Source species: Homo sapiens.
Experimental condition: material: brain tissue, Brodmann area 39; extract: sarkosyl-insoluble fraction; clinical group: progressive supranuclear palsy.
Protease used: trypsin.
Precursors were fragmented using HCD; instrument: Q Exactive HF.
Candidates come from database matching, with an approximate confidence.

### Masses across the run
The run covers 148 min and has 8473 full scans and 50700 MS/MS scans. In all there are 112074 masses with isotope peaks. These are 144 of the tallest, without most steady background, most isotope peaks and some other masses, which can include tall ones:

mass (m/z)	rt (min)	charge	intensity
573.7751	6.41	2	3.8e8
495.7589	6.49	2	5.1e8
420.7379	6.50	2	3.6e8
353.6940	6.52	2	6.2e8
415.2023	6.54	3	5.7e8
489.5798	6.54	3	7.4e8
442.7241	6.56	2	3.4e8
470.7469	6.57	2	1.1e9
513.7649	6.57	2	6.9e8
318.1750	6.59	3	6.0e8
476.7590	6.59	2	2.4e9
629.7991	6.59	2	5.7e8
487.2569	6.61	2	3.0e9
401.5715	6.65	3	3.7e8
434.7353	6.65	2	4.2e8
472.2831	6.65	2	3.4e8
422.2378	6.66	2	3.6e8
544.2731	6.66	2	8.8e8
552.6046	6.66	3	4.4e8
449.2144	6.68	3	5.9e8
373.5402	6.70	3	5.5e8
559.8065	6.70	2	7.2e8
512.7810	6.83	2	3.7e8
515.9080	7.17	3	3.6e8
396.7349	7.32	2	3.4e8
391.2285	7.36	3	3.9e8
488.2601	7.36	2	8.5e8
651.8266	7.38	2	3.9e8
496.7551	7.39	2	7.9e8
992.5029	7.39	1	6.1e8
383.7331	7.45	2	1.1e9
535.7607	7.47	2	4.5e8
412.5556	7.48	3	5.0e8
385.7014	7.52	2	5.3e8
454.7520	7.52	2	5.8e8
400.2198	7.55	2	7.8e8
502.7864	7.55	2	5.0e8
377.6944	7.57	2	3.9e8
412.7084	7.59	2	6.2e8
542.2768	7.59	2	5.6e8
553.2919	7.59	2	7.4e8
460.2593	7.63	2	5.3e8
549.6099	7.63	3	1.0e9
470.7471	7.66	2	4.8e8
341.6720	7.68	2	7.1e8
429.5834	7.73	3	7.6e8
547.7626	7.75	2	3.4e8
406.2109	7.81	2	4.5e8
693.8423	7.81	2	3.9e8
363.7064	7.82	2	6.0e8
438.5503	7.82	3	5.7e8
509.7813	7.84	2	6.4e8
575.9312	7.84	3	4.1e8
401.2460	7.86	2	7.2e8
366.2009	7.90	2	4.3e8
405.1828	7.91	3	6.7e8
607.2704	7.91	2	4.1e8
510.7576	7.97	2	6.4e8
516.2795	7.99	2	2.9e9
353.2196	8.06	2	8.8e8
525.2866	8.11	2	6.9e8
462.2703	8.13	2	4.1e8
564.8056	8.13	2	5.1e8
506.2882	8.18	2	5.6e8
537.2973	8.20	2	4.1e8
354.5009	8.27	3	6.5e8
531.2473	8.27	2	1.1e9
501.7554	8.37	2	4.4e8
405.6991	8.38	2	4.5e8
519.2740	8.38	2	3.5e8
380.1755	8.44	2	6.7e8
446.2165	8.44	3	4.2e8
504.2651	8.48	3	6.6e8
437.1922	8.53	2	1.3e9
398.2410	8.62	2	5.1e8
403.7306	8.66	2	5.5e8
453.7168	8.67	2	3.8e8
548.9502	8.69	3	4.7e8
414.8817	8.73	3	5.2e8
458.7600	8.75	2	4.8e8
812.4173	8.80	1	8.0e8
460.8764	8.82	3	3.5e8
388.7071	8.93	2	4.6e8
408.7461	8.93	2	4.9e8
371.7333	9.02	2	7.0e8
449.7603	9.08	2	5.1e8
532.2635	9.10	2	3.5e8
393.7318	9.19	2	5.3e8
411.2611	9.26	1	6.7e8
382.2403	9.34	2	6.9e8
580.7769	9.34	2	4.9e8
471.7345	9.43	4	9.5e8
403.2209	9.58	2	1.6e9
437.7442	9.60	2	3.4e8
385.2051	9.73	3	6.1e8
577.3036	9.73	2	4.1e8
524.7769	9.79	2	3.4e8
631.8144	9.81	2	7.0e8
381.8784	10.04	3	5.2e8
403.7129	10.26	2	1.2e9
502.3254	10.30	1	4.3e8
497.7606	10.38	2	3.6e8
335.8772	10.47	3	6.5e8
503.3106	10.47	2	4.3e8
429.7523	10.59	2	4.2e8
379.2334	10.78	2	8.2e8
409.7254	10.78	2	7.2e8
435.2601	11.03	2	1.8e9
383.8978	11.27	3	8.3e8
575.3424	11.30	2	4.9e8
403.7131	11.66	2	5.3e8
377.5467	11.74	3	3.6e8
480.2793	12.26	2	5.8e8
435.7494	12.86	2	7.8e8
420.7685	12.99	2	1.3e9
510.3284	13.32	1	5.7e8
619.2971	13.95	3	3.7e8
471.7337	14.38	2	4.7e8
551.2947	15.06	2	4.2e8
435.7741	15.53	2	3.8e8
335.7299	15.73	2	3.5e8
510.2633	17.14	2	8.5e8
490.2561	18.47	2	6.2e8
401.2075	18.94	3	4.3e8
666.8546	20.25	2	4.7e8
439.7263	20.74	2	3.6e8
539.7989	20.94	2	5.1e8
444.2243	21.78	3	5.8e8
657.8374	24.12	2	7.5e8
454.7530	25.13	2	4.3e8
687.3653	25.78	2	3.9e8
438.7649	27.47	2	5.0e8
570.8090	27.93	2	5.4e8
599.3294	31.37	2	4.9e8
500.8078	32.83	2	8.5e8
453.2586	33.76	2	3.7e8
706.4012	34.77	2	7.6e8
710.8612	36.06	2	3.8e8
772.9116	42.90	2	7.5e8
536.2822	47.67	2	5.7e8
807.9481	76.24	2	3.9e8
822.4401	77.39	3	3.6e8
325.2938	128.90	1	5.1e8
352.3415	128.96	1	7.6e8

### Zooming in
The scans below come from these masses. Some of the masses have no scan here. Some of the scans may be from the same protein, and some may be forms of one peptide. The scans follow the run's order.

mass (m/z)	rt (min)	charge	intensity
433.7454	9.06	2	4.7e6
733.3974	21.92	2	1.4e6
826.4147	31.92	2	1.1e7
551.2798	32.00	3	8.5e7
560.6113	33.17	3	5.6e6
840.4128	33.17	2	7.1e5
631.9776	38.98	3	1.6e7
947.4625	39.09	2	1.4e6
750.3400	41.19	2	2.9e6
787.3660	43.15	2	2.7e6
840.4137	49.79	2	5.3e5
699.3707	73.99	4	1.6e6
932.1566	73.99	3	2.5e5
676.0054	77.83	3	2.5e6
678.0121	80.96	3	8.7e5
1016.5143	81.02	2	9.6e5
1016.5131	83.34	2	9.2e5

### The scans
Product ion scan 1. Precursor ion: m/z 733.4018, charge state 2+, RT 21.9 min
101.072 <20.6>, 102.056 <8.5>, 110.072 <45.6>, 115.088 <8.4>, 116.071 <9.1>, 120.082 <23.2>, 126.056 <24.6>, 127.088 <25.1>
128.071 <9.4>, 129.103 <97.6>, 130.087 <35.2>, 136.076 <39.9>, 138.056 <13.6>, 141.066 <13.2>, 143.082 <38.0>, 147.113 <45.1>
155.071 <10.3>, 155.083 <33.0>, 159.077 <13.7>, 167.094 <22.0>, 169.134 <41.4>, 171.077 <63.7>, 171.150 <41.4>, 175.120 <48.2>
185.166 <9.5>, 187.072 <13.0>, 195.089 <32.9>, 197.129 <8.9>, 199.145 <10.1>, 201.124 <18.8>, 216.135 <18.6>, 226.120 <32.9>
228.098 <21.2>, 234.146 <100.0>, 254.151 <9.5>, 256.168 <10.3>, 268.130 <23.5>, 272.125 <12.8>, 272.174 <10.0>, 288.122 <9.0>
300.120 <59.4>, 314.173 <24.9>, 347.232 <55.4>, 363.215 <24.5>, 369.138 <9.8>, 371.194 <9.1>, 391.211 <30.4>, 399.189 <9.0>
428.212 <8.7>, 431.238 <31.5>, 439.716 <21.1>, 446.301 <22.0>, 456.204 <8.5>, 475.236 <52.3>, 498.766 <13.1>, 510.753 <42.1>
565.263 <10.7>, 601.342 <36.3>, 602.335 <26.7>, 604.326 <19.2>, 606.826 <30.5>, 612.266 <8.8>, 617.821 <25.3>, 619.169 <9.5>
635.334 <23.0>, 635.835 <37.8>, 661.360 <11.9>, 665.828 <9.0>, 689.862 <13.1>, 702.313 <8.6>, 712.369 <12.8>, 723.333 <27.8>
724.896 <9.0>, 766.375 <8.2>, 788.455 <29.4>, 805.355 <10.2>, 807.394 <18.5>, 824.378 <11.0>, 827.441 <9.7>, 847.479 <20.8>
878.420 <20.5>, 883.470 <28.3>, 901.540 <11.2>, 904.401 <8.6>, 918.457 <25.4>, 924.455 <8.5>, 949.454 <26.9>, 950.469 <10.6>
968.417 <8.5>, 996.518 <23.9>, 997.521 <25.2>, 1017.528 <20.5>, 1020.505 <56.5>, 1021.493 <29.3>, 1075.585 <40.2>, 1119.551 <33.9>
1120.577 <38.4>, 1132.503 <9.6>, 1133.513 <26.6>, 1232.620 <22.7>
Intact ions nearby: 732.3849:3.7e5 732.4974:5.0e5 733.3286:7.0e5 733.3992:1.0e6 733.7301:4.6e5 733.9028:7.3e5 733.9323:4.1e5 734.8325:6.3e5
Interpretation: PVGHC[Propionamide]LEAAAVLSK (0.90)
Source protein: Pyruvate dehydrogenase E1 component subunit beta, mitochondrial (PDHB, P11177)
Peak assignments:
y(1)	147.113
y(2)	234.146
y(3)	347.232
y(4)	446.301
y(8)	788.455
y(9)	901.540
y(10)	1075.585
y(11)++	606.826
y(12)++	635.334
b(2)	197.129
b(3)	254.151
b(4)	391.211
b(5)	565.263
b(7)	807.394
b(8)	878.420
b(8)++	439.716
b(9)	949.454
b(9)++	475.236
b(10)	1020.505
b(10)++	510.753
y(1)-H2O	129.103
y(1)-NH3	130.087
y(2)-H2O	216.135
a(2)	169.134
a(4)	363.215
int. EAA	272.125
int. LEA	314.173
int. GHC[Propionamide]	369.138
E immonium	102.056
H immonium	110.072

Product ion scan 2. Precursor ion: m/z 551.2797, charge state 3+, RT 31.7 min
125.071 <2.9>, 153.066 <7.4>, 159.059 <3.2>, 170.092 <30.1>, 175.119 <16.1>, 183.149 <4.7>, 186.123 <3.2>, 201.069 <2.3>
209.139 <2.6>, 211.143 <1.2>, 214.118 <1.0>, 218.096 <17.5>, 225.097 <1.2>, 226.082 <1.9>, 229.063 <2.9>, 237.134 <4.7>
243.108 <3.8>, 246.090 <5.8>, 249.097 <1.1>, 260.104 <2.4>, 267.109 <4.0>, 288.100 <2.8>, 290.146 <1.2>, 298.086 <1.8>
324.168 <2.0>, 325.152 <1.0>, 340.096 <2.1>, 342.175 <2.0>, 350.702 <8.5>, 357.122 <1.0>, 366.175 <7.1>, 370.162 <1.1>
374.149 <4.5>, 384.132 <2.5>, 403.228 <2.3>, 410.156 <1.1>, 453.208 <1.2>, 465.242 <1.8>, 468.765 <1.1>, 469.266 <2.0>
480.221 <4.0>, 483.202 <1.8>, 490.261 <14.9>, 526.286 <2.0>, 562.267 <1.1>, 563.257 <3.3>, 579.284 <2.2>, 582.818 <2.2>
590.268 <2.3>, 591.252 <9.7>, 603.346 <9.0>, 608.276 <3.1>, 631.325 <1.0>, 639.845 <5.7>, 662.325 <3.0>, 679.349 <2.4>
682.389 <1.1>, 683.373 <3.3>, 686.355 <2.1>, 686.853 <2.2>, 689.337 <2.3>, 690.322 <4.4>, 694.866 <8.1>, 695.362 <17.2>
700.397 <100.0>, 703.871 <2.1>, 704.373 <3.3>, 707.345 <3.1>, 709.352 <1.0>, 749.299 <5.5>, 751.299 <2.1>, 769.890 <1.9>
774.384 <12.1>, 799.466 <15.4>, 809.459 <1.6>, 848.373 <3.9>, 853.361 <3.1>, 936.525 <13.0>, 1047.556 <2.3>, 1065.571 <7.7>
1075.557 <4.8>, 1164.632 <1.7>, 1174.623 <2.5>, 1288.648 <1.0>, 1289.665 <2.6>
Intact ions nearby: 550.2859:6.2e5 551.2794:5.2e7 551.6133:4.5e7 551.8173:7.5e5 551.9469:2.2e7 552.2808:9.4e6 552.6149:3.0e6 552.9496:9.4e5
Interpretation: NMQNVEHVPLSLDR (0.99)
Source protein: Proteasome subunit beta type-1 (PSMB1, P20618)
Peak assignments:
y(1)	175.119
y(2)	290.146
y(3)	403.228
y(4)	490.261
y(5)	603.346
y(6)	700.397
y(6)++	350.702
y(7)	799.466
y(8)	936.525
y(8)++	468.765
y(9)	1065.571
y(10)	1164.632
y(10)++	582.818
y(11)++	639.845
y(12)++	703.871
b(2)	246.090
b(3)	374.149
b(7)	853.361
y(6)-H2O	682.389
y(6)-NH3	683.373
y(9)-H2O	1047.556
y(11)-NH3++	631.325
y(12)-H2O++	694.866
y(12)-NH3++	695.362
b(2)-NH3	229.063
b(3)-NH3	357.122
a(2)	218.096
int. PL-CO	183.149
int. NV-CO	186.123
int. HV-CO	209.139
int. PL	211.143
int. NV	214.118
int. HV	237.134
int. QN	243.108
int. EH-H2O	249.097
int. MQ	260.104
int. EH	267.109
int. QNV	342.175
int. VEH	366.175
int. VEHV	465.242
int. NVEH	480.221
int. PLSLD	526.286
y(12)++ M+1	704.373

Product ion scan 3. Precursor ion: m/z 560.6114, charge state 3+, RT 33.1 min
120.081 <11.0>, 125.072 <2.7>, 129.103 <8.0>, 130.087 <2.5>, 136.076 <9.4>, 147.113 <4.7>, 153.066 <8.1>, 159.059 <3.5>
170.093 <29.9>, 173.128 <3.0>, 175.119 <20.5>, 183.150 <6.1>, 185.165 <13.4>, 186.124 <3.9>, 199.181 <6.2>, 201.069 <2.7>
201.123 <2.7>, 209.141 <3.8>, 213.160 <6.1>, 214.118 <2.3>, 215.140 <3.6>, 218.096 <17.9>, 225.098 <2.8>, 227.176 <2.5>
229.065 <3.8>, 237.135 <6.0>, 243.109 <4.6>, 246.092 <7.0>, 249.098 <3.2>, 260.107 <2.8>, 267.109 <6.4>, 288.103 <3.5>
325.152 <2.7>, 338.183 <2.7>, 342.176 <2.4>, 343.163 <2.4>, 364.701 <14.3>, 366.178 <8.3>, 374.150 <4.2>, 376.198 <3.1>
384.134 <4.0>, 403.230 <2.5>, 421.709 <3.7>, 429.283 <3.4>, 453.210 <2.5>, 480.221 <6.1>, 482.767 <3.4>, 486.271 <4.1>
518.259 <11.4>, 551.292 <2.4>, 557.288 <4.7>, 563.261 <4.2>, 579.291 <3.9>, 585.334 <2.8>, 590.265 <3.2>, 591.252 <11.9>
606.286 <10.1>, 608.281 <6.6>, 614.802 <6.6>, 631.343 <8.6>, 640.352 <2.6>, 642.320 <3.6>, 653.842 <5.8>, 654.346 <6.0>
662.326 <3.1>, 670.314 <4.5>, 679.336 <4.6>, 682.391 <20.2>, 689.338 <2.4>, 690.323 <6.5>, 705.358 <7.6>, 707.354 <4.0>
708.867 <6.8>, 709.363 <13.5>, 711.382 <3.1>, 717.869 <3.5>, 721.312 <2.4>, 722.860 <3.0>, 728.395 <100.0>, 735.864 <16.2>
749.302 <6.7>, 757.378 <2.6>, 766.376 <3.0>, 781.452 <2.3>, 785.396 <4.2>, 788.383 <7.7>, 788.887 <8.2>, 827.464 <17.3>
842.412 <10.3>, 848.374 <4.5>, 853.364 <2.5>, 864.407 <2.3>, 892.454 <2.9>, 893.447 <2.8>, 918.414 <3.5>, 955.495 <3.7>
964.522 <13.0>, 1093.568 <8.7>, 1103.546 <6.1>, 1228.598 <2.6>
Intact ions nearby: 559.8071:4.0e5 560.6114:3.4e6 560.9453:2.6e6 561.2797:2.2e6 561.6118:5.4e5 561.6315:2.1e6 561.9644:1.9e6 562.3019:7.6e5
Against scan 2, this peptide measures about 28.00 Da heavier. Shared peaks include scan 2's b(2), b(3), b(7), y(1) and y(3). Moved by the same mass, divided by the ion's charge: that scan's y(4) to 518.259, y(5) to 631.343, y(6) to 728.395, y(6)++ to 364.701, y(7) to 827.464.
Interpretation: NMQNVEHVPLS[Formyl]LDR (0.90)
Source protein: Proteasome subunit beta type-1 (PSMB1, P20618)
Peak assignments:
y(1)	175.119
y(3)	403.230
y(4)	518.259
y(5)	631.343
y(6)	728.395
y(6)++	364.701
y(7)	827.464
y(8)	964.522
y(8)++	482.767
y(9)	1093.568
y(11)++	653.842
y(12)++	717.869
b(2)	246.092
b(3)	374.150
b(7)	853.364
y(12)-H2O++	708.867
y(12)-NH3++	709.363
b(2)-NH3	229.065
a(2)	218.096
int. NVE-H2O	325.152
int. QNV	342.176
int. NVE	343.163
int. VEH	366.178
int. NVEH	480.221
y(11)++ M+1	654.346

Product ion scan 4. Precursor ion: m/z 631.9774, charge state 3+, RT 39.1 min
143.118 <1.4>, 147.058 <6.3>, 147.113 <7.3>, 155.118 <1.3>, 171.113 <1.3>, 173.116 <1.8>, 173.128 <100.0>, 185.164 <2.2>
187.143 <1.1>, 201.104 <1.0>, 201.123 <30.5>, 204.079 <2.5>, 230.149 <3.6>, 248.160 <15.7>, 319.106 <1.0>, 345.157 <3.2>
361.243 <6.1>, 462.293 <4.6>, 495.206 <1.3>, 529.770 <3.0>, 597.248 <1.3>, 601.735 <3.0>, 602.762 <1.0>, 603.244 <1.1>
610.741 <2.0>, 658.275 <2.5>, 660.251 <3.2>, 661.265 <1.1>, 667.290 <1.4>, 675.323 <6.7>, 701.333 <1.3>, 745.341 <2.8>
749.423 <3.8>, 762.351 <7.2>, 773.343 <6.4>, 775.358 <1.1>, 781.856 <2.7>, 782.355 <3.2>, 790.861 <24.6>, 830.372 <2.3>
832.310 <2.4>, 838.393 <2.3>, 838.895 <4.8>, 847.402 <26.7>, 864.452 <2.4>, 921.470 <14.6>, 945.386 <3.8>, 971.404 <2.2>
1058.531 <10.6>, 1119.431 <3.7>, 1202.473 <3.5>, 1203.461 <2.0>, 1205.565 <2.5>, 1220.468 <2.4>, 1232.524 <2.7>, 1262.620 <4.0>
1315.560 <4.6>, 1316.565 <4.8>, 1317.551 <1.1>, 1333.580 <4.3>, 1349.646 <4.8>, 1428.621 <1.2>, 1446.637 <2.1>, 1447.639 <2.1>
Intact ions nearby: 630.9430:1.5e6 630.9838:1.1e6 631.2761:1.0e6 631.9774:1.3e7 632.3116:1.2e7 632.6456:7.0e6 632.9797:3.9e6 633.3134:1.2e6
Interpretation: TVIGC[Propionamide]SGFHGDC[Propionamide]LTLTK (0.99)
Source protein: Proteasome subunit beta type-1 (PSMB1, P20618)
Peak assignments:
y(1)	147.113
y(2)	248.160
y(3)	361.243
y(4)	462.293
y(6)	749.423
y(7)	864.452
y(8)	921.470
y(9)	1058.531
y(9)++	529.770
y(11)	1262.620
y(12)	1349.646
y(12)++	675.323
y(13)++	762.351
y(14)++	790.861
y(15)++	847.402
b(2)	201.123
y(2)-H2O	230.149
y(14)-H2O++	781.856
y(14)-NH3++	782.355
y(15)-H2O++	838.393
y(15)-NH3++	838.895
a(2)	173.128
int. IG-CO	143.118
int. IG	171.113
int. GC[Propionamide]S	319.106
int. IGC[Propionamide]	345.157

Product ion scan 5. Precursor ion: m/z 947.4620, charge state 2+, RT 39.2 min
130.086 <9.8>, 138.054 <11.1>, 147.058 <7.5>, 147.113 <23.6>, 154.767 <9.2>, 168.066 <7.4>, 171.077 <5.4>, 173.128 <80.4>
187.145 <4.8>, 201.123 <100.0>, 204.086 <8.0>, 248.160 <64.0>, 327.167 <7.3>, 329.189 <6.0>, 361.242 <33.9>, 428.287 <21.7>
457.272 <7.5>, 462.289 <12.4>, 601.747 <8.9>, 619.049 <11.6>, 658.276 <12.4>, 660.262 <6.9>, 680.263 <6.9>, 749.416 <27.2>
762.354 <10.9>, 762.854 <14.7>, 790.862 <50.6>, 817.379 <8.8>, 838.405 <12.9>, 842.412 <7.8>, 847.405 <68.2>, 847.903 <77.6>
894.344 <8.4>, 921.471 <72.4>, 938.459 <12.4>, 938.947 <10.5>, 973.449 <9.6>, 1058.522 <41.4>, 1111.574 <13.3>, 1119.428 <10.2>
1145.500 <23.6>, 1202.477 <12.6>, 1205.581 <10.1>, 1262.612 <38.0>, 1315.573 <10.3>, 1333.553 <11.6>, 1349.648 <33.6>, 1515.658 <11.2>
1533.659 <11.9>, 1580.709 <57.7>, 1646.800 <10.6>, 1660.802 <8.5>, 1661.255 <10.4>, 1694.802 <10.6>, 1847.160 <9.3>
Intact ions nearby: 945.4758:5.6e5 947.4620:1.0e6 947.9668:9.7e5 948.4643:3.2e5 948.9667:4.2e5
Same neutral mass as scan 4, at another charge and at about the same time. Recurring here: that scan's y(6), y(8), y(9), y(11), y(12), y(13)++, y(14)++ and y(15)++.
Interpretation: TVIGC[Propionamide]SGFHGDC[Propionamide]LTLTK (0.99)
Source protein: Proteasome subunit beta type-1 (PSMB1, P20618)
Peak assignments:
y(1)	147.113
y(2)	248.160
y(3)	361.242
y(4)	462.289
y(6)	749.416
y(8)	921.471
y(9)	1058.522
y(10)	1205.581
y(11)	1262.612
y(12)	1349.648
y(13)++	762.354
y(14)	1580.709
y(14)++	790.862
y(15)++	847.405
b(2)	201.123
b(9)	973.449
b(11)	1145.500
b(14)	1533.659
y(1)-NH3	130.086
y(15)-H2O++	838.405
b(14)-H2O	1515.658
a(2)	173.128
prec-H2O++	938.459
prec-NH3++	938.947
y(13)++ M+1	762.854
y(15)++ M+1	847.903

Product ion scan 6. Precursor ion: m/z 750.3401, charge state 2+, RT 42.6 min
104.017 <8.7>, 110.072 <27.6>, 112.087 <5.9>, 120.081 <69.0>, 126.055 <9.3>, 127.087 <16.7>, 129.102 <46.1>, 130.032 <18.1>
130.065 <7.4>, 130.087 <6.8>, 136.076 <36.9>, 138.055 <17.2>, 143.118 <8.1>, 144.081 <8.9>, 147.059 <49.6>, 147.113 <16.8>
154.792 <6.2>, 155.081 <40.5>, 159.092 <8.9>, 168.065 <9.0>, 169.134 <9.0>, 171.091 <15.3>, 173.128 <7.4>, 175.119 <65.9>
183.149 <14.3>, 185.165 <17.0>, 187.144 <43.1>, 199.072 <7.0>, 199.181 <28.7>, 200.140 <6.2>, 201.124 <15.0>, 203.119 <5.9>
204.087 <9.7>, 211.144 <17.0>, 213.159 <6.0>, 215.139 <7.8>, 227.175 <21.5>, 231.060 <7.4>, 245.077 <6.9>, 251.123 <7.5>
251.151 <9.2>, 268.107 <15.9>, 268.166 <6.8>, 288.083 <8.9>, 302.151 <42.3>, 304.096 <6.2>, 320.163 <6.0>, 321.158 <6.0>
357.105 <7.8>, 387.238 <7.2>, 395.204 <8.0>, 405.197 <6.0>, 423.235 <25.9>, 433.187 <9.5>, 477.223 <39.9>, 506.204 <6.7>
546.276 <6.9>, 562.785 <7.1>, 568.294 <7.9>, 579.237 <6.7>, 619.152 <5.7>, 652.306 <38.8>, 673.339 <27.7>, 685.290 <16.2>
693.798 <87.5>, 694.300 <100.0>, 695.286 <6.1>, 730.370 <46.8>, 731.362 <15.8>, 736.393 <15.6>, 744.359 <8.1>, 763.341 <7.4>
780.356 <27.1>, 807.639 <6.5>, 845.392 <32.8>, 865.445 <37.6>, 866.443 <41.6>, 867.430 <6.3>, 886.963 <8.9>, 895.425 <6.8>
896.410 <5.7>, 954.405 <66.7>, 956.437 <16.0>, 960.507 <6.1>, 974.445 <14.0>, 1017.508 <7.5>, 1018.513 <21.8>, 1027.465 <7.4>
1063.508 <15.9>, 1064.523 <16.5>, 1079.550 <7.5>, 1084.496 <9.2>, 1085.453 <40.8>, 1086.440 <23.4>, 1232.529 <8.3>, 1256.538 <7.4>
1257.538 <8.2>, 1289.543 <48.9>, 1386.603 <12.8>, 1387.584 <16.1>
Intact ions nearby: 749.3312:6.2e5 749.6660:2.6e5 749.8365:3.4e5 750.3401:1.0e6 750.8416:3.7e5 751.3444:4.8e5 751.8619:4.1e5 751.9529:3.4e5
Interpretation: IPGFMC[Propionamide]QGGDFTR (0.99)
Source protein: Peptidyl-prolyl cis-trans isomerase A (PPIA, P62937) (or a close relative)
Peak assignments:
y(1)	175.119
y(3)	423.235
y(6)	652.306
y(7)	780.356
y(8)	954.405
y(9)	1085.453
y(10)	1232.529
y(11)	1289.543
y(12)	1386.603
y(12)++	693.798
b(2)	211.144
b(3)	268.166
b(5)	546.276
y(7)-NH3	763.341
y(12)-NH3++	685.290
a(2)	183.149
int. PGF	302.151
R-NH3 immonium	112.087
F immonium	120.081
y(12)++ M+1	694.300

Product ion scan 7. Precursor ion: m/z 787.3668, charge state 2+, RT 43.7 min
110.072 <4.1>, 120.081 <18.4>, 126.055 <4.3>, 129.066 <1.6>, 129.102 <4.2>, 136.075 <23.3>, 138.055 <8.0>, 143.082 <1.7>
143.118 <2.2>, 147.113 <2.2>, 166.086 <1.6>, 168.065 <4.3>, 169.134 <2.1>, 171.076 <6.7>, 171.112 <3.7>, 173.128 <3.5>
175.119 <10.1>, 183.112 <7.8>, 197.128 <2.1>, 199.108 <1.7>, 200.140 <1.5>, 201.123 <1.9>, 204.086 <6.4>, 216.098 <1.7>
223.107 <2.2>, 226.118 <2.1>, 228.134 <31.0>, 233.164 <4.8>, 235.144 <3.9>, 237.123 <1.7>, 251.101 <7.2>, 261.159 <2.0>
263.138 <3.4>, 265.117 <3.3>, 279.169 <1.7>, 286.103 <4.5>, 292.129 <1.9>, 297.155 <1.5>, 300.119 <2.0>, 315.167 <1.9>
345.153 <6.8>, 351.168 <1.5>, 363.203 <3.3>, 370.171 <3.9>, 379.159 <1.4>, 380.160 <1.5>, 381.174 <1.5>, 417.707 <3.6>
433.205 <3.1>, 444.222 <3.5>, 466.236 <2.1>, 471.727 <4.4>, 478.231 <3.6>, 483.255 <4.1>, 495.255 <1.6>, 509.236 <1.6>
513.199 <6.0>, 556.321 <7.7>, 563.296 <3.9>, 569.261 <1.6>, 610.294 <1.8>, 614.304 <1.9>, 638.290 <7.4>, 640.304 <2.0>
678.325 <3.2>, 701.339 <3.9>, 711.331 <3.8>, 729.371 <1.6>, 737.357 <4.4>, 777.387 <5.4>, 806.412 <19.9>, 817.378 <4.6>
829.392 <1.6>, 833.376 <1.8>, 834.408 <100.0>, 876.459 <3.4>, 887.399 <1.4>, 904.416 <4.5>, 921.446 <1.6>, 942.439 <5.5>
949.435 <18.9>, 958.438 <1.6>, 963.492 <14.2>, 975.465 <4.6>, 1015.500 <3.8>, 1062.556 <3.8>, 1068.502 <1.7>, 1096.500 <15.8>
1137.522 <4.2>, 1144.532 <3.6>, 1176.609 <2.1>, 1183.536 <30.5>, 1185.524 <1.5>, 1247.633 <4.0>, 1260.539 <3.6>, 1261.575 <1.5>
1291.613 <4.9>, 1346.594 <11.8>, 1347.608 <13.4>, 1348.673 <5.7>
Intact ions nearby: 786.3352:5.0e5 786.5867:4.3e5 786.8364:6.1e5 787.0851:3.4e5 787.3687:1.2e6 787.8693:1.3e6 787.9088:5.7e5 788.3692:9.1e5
Interpretation: GAVYSFDPVGS[Formyl]YQR (0.85)
Source protein: Proteasome subunit beta type-1 (PSMB1, P20618)
Peak assignments:
y(1)	175.119
y(3)	466.236
y(5)	638.290
y(6)	737.357
y(7)	834.408
y(7)++	417.707
y(8)	949.435
y(9)	1096.500
y(10)	1183.536
y(11)	1346.594
b(2)	129.066
b(3)	228.134
b(5)	478.231
y(7)-NH3	817.378
b(10)-H2O	975.465
a(3)	200.140
int. AV-CO	143.118
int. PV-CO	169.134
int. AV	171.112
int. PV	197.128
int. YS-CO	223.107
int. VY-CO	235.144
int. YS	251.101
int. VY	263.138
int. YQ	292.129
int. YSFD	513.199
F immonium	120.081
Y immonium	136.075
y(11) M+1	1347.608

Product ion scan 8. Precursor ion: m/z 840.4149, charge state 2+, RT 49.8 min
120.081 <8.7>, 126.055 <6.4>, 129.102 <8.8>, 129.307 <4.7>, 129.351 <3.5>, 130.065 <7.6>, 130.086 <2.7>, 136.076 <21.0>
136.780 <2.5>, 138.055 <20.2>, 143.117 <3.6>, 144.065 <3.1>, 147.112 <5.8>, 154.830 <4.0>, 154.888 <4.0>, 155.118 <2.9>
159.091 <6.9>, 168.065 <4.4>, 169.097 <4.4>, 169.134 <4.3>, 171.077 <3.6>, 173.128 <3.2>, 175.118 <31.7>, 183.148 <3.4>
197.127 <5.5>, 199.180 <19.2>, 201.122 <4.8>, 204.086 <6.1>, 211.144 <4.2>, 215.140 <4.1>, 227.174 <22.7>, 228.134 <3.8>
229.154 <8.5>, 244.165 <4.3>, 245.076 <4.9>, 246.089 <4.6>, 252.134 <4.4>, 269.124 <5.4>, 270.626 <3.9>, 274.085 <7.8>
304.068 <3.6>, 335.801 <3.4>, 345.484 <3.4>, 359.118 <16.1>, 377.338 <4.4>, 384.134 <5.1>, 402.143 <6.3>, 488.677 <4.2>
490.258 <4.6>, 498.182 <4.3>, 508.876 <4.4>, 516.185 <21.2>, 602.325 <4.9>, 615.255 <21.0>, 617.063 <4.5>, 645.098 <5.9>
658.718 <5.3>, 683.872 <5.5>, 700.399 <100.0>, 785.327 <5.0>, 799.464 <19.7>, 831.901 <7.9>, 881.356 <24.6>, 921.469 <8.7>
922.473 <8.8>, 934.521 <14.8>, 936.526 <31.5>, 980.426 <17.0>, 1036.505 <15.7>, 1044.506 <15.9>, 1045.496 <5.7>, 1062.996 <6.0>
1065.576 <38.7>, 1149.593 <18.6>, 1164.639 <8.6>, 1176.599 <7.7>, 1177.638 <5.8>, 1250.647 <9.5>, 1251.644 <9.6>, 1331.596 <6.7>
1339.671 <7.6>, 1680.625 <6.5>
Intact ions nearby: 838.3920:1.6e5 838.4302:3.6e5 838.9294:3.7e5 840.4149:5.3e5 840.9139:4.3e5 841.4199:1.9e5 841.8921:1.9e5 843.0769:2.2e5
Against scan 2, the neutral mass is about 28.00 Da heavier. Shared peaks include scan 2's y(1), y(4), y(6), y(7), y(8), y(9) and y(10). Moved by the same mass: that scan's b(2) to 274.085, b(3) to 402.143, b(7) to 881.356.
Interpretation: [Formyl]-NMQNVEHVPLSLDR (0.90)
Source protein: Proteasome subunit beta type-1 (PSMB1, P20618)
Peak assignments:
y(1)	175.118
y(4)	490.258
y(6)	700.399
y(7)	799.464
y(8)	936.526
y(9)	1065.576
y(10)	1164.639
b(2)	274.085
b(3)	402.143
b(4)	516.185
b(5)	615.255
b(7)	881.356
b(8)	980.426
b(3)-H2O	384.134
a(2)	246.089
prec-NH3++	831.901
int. VP-CO	169.134
int. LS-CO	173.128
int. PL-CO	183.148
int. VP	197.127
int. LS	201.122
int. PL	211.144

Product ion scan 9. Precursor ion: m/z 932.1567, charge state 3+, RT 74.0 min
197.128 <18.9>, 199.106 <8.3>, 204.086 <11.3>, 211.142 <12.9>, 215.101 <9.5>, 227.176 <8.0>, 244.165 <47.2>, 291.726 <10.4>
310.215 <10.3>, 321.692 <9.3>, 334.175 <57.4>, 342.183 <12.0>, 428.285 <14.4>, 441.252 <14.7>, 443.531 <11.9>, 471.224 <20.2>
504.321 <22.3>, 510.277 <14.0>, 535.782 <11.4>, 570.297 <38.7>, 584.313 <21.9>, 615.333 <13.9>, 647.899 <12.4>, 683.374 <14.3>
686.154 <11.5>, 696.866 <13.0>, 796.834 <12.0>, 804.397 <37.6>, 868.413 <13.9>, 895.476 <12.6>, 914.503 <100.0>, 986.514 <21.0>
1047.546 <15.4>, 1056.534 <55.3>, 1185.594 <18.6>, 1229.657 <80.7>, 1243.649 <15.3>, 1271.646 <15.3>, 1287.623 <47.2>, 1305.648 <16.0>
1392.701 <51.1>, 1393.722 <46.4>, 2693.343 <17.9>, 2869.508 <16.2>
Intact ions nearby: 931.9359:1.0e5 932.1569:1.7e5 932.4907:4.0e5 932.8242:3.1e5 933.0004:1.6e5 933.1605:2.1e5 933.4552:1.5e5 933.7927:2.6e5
Interpretation: VPIMELPTYTGSIYPTVKPYHYPK (0.90)
Source protein: A-type potassium channel modulatory protein DPP6 (DPP6, P42658)
Peak assignments:
y(2)	244.165
y(6)	804.397
y(10)	1229.657
y(10)++	615.333
y(11)++	696.866
y(18)++	1056.534
b(2)	197.128
b(3)	310.215
b(4)	441.252
b(5)	570.297
b(6)	683.374
y(18)-H2O++	1047.546
b(12)-H2O	1271.646
b(21)-H2O++	1185.594
int. PIM	342.183
int. PIME	471.224

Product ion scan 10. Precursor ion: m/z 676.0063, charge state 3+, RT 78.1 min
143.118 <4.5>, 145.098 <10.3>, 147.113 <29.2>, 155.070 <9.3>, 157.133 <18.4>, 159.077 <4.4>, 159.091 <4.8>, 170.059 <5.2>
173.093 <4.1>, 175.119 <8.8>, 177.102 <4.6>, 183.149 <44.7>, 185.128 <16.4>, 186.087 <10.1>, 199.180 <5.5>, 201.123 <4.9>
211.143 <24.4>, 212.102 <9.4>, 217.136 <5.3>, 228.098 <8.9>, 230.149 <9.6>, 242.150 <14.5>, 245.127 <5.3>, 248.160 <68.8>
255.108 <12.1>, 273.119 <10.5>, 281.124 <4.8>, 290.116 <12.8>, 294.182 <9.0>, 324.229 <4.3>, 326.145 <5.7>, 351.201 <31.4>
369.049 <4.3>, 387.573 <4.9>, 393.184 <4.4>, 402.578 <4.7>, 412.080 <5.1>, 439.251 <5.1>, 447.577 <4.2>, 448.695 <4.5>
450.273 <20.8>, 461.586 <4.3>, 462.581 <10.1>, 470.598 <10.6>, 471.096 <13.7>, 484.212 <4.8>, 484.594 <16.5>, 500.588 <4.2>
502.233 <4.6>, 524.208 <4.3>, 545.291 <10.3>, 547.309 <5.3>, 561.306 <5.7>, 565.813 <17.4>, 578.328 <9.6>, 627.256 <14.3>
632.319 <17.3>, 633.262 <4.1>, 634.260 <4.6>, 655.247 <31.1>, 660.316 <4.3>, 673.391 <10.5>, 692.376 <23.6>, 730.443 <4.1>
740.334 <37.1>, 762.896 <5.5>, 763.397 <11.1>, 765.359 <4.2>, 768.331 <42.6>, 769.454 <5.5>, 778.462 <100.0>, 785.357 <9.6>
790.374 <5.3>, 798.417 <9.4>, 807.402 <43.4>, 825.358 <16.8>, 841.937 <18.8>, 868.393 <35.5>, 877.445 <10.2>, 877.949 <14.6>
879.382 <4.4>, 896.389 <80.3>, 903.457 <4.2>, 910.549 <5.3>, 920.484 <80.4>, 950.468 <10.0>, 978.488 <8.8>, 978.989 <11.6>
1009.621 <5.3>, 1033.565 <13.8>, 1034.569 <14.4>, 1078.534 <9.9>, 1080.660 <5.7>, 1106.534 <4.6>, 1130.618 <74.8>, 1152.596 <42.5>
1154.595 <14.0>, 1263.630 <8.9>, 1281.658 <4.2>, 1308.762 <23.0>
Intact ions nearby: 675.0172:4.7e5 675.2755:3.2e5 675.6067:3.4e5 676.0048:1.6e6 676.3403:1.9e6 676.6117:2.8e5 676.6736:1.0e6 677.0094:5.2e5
Interpretation: no peptide assigned

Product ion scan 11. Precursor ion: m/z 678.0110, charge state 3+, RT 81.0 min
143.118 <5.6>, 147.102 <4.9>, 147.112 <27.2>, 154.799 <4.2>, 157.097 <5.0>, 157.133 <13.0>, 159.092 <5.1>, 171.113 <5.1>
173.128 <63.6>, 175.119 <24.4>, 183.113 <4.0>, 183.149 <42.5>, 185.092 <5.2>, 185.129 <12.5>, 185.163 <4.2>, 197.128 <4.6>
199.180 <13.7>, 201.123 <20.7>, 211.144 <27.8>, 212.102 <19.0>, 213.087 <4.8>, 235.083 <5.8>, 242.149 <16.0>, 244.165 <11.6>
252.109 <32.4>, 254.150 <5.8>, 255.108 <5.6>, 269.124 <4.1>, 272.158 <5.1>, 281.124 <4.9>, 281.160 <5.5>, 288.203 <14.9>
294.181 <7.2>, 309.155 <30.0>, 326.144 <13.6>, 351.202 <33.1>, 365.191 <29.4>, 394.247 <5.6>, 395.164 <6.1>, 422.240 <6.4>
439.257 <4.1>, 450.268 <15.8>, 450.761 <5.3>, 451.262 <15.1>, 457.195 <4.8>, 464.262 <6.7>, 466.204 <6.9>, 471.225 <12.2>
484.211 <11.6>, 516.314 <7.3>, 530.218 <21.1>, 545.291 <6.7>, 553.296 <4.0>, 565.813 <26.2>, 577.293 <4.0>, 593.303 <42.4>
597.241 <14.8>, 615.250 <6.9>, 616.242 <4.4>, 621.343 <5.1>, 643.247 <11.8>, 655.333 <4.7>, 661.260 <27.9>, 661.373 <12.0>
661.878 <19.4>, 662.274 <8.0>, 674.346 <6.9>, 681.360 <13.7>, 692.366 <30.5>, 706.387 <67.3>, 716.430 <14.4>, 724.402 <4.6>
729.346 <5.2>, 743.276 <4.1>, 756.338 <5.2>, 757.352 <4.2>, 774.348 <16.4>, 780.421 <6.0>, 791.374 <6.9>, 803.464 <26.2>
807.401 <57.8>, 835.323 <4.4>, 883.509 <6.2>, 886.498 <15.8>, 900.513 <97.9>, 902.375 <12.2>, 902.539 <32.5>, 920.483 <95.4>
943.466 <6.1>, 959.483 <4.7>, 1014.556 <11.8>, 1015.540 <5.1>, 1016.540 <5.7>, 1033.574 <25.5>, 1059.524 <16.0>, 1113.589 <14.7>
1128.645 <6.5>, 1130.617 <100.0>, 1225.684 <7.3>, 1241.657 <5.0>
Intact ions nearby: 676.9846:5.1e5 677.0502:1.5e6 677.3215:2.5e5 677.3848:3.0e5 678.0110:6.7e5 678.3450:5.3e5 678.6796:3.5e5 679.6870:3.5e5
Interpretation: AGGSAS[Formyl]AMLQPLLDNQVGFK (0.85)
Source protein: Proteasome subunit beta type-1 (PSMB1, P20618)
Peak assignments:
y(1)	147.112
y(2)	294.181
y(3)	351.202
y(4)	450.268
y(6)	692.366
y(7)	807.401
y(8)	920.483
y(9)	1033.574
y(10)	1130.617
y(10)++	565.813
b(7)	530.218
b(8)	661.260
b(9)	774.348
y(5)-NH3++	281.160
y(9)-H2O	1015.540
y(9)-NH3	1016.540
y(10)-NH3	1113.589
y(11)-NH3	1241.657
y(18)-H2O++	943.466
b(4)-H2O	255.108
b(5)-H2O	326.144
b(8)-H2O	643.247
b(9)-H2O	756.338
int. PLLD	439.257
int. PLLDN	553.296
int. PLLDNQ	681.360

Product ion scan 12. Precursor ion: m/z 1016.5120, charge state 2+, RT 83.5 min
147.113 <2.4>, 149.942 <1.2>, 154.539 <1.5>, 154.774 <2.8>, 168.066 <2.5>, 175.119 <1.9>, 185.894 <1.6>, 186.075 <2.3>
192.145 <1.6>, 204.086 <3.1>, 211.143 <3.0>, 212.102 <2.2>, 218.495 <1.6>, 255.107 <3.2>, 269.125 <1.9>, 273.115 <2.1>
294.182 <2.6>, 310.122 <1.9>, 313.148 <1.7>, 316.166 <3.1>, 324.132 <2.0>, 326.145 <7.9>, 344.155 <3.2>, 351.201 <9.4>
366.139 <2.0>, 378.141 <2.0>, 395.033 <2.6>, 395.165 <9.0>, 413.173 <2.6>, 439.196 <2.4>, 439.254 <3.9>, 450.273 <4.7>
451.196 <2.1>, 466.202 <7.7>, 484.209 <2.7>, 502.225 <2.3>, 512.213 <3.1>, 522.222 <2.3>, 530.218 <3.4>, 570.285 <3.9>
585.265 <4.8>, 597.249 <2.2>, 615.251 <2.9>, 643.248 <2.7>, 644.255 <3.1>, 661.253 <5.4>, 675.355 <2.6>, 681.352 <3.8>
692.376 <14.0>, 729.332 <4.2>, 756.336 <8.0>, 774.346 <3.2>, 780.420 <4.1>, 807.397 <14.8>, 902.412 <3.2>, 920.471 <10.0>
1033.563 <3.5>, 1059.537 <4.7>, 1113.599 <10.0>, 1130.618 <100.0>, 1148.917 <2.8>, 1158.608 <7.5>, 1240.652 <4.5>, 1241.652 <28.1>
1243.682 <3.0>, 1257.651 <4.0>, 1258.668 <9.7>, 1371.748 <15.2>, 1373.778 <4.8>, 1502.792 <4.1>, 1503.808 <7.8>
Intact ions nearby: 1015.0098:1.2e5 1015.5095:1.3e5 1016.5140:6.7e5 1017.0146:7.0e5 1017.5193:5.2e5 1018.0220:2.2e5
The same neutral mass as scan 11, in a different charge state, but 3 min later. Shared peaks include that scan's y(2), y(3), y(4), y(6), y(7), y(8), y(9) and y(10).
Interpretation: AGGSAS[Formyl]AMLQPLLDNQVGFK (0.75)
Source protein: Proteasome subunit beta type-1 (PSMB1, P20618), if the peptide is right
Peak assignments:
y(1)	147.113
y(2)	294.182
y(3)	351.201
y(4)	450.273
y(6)	692.376
y(7)	807.397
y(8)	920.471
y(9)	1033.563
y(10)	1130.618
y(11)	1258.668
y(12)	1371.748
y(13)	1502.792
b(4)	273.115
b(5)	344.155
b(7)	530.218
b(8)	661.253
b(9)	774.346
b(10)	902.412
y(6)-NH3	675.355
y(10)-NH3	1113.599
y(11)-H2O	1240.652
y(11)-NH3	1241.652
b(4)-H2O	255.107
b(5)-H2O	326.145
b(7)-H2O	512.213
b(8)-H2O	643.248
b(9)-H2O	756.336
a(7)	502.225
int. PL	211.143
int. AML	316.166
int. PLLD	439.254
int. PLLDNQ	681.352

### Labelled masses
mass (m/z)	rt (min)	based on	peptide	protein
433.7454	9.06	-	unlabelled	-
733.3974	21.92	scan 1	PVGHC[Propionamide]LEAAAVLSK	PDHB
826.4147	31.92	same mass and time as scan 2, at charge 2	NMQNVEHVPLSLDR	PSMB1
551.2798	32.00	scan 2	NMQNVEHVPLSLDR	PSMB1
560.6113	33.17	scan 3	NMQNVEHVPLS[Formyl]LDR	PSMB1
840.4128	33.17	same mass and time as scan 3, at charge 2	NMQNVEHVPLS[Formyl]LDR	PSMB1
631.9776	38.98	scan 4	TVIGC[Propionamide]SGFHGDC[Propionamide]LTLTK	PSMB1
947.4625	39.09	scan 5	TVIGC[Propionamide]SGFHGDC[Propionamide]LTLTK	PSMB1
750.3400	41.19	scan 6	IPGFMC[Propionamide]QGGDFTR	PPIA (or a close relative)
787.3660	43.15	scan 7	GAVYSFDPVGS[Formyl]YQR	PSMB1
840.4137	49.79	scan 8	[Formyl]-NMQNVEHVPLSLDR	PSMB1
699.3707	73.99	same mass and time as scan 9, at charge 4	VPIMELPTYTGSIYPTVKPYHYPK	DPP6
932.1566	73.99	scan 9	VPIMELPTYTGSIYPTVKPYHYPK	DPP6
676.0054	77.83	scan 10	unlabelled	-
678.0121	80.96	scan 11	AGGSAS[Formyl]AMLQPLLDNQVGFK	PSMB1
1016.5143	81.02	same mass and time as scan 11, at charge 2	AGGSAS[Formyl]AMLQPLLDNQVGFK	PSMB1
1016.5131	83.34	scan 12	AGGSAS[Formyl]AMLQPLLDNQVGFK (uncertain)	PSMB1, if the peptide is right

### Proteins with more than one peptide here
- Scans 2, 3, 4, 5, 7, 8 and 11: 4 peptides of Proteasome subunit beta type-1 (PSMB1, P20618). These scans cover residues 78-94, 147-160 and 165-198 of its 241 residues. Scan 12 may belong here too.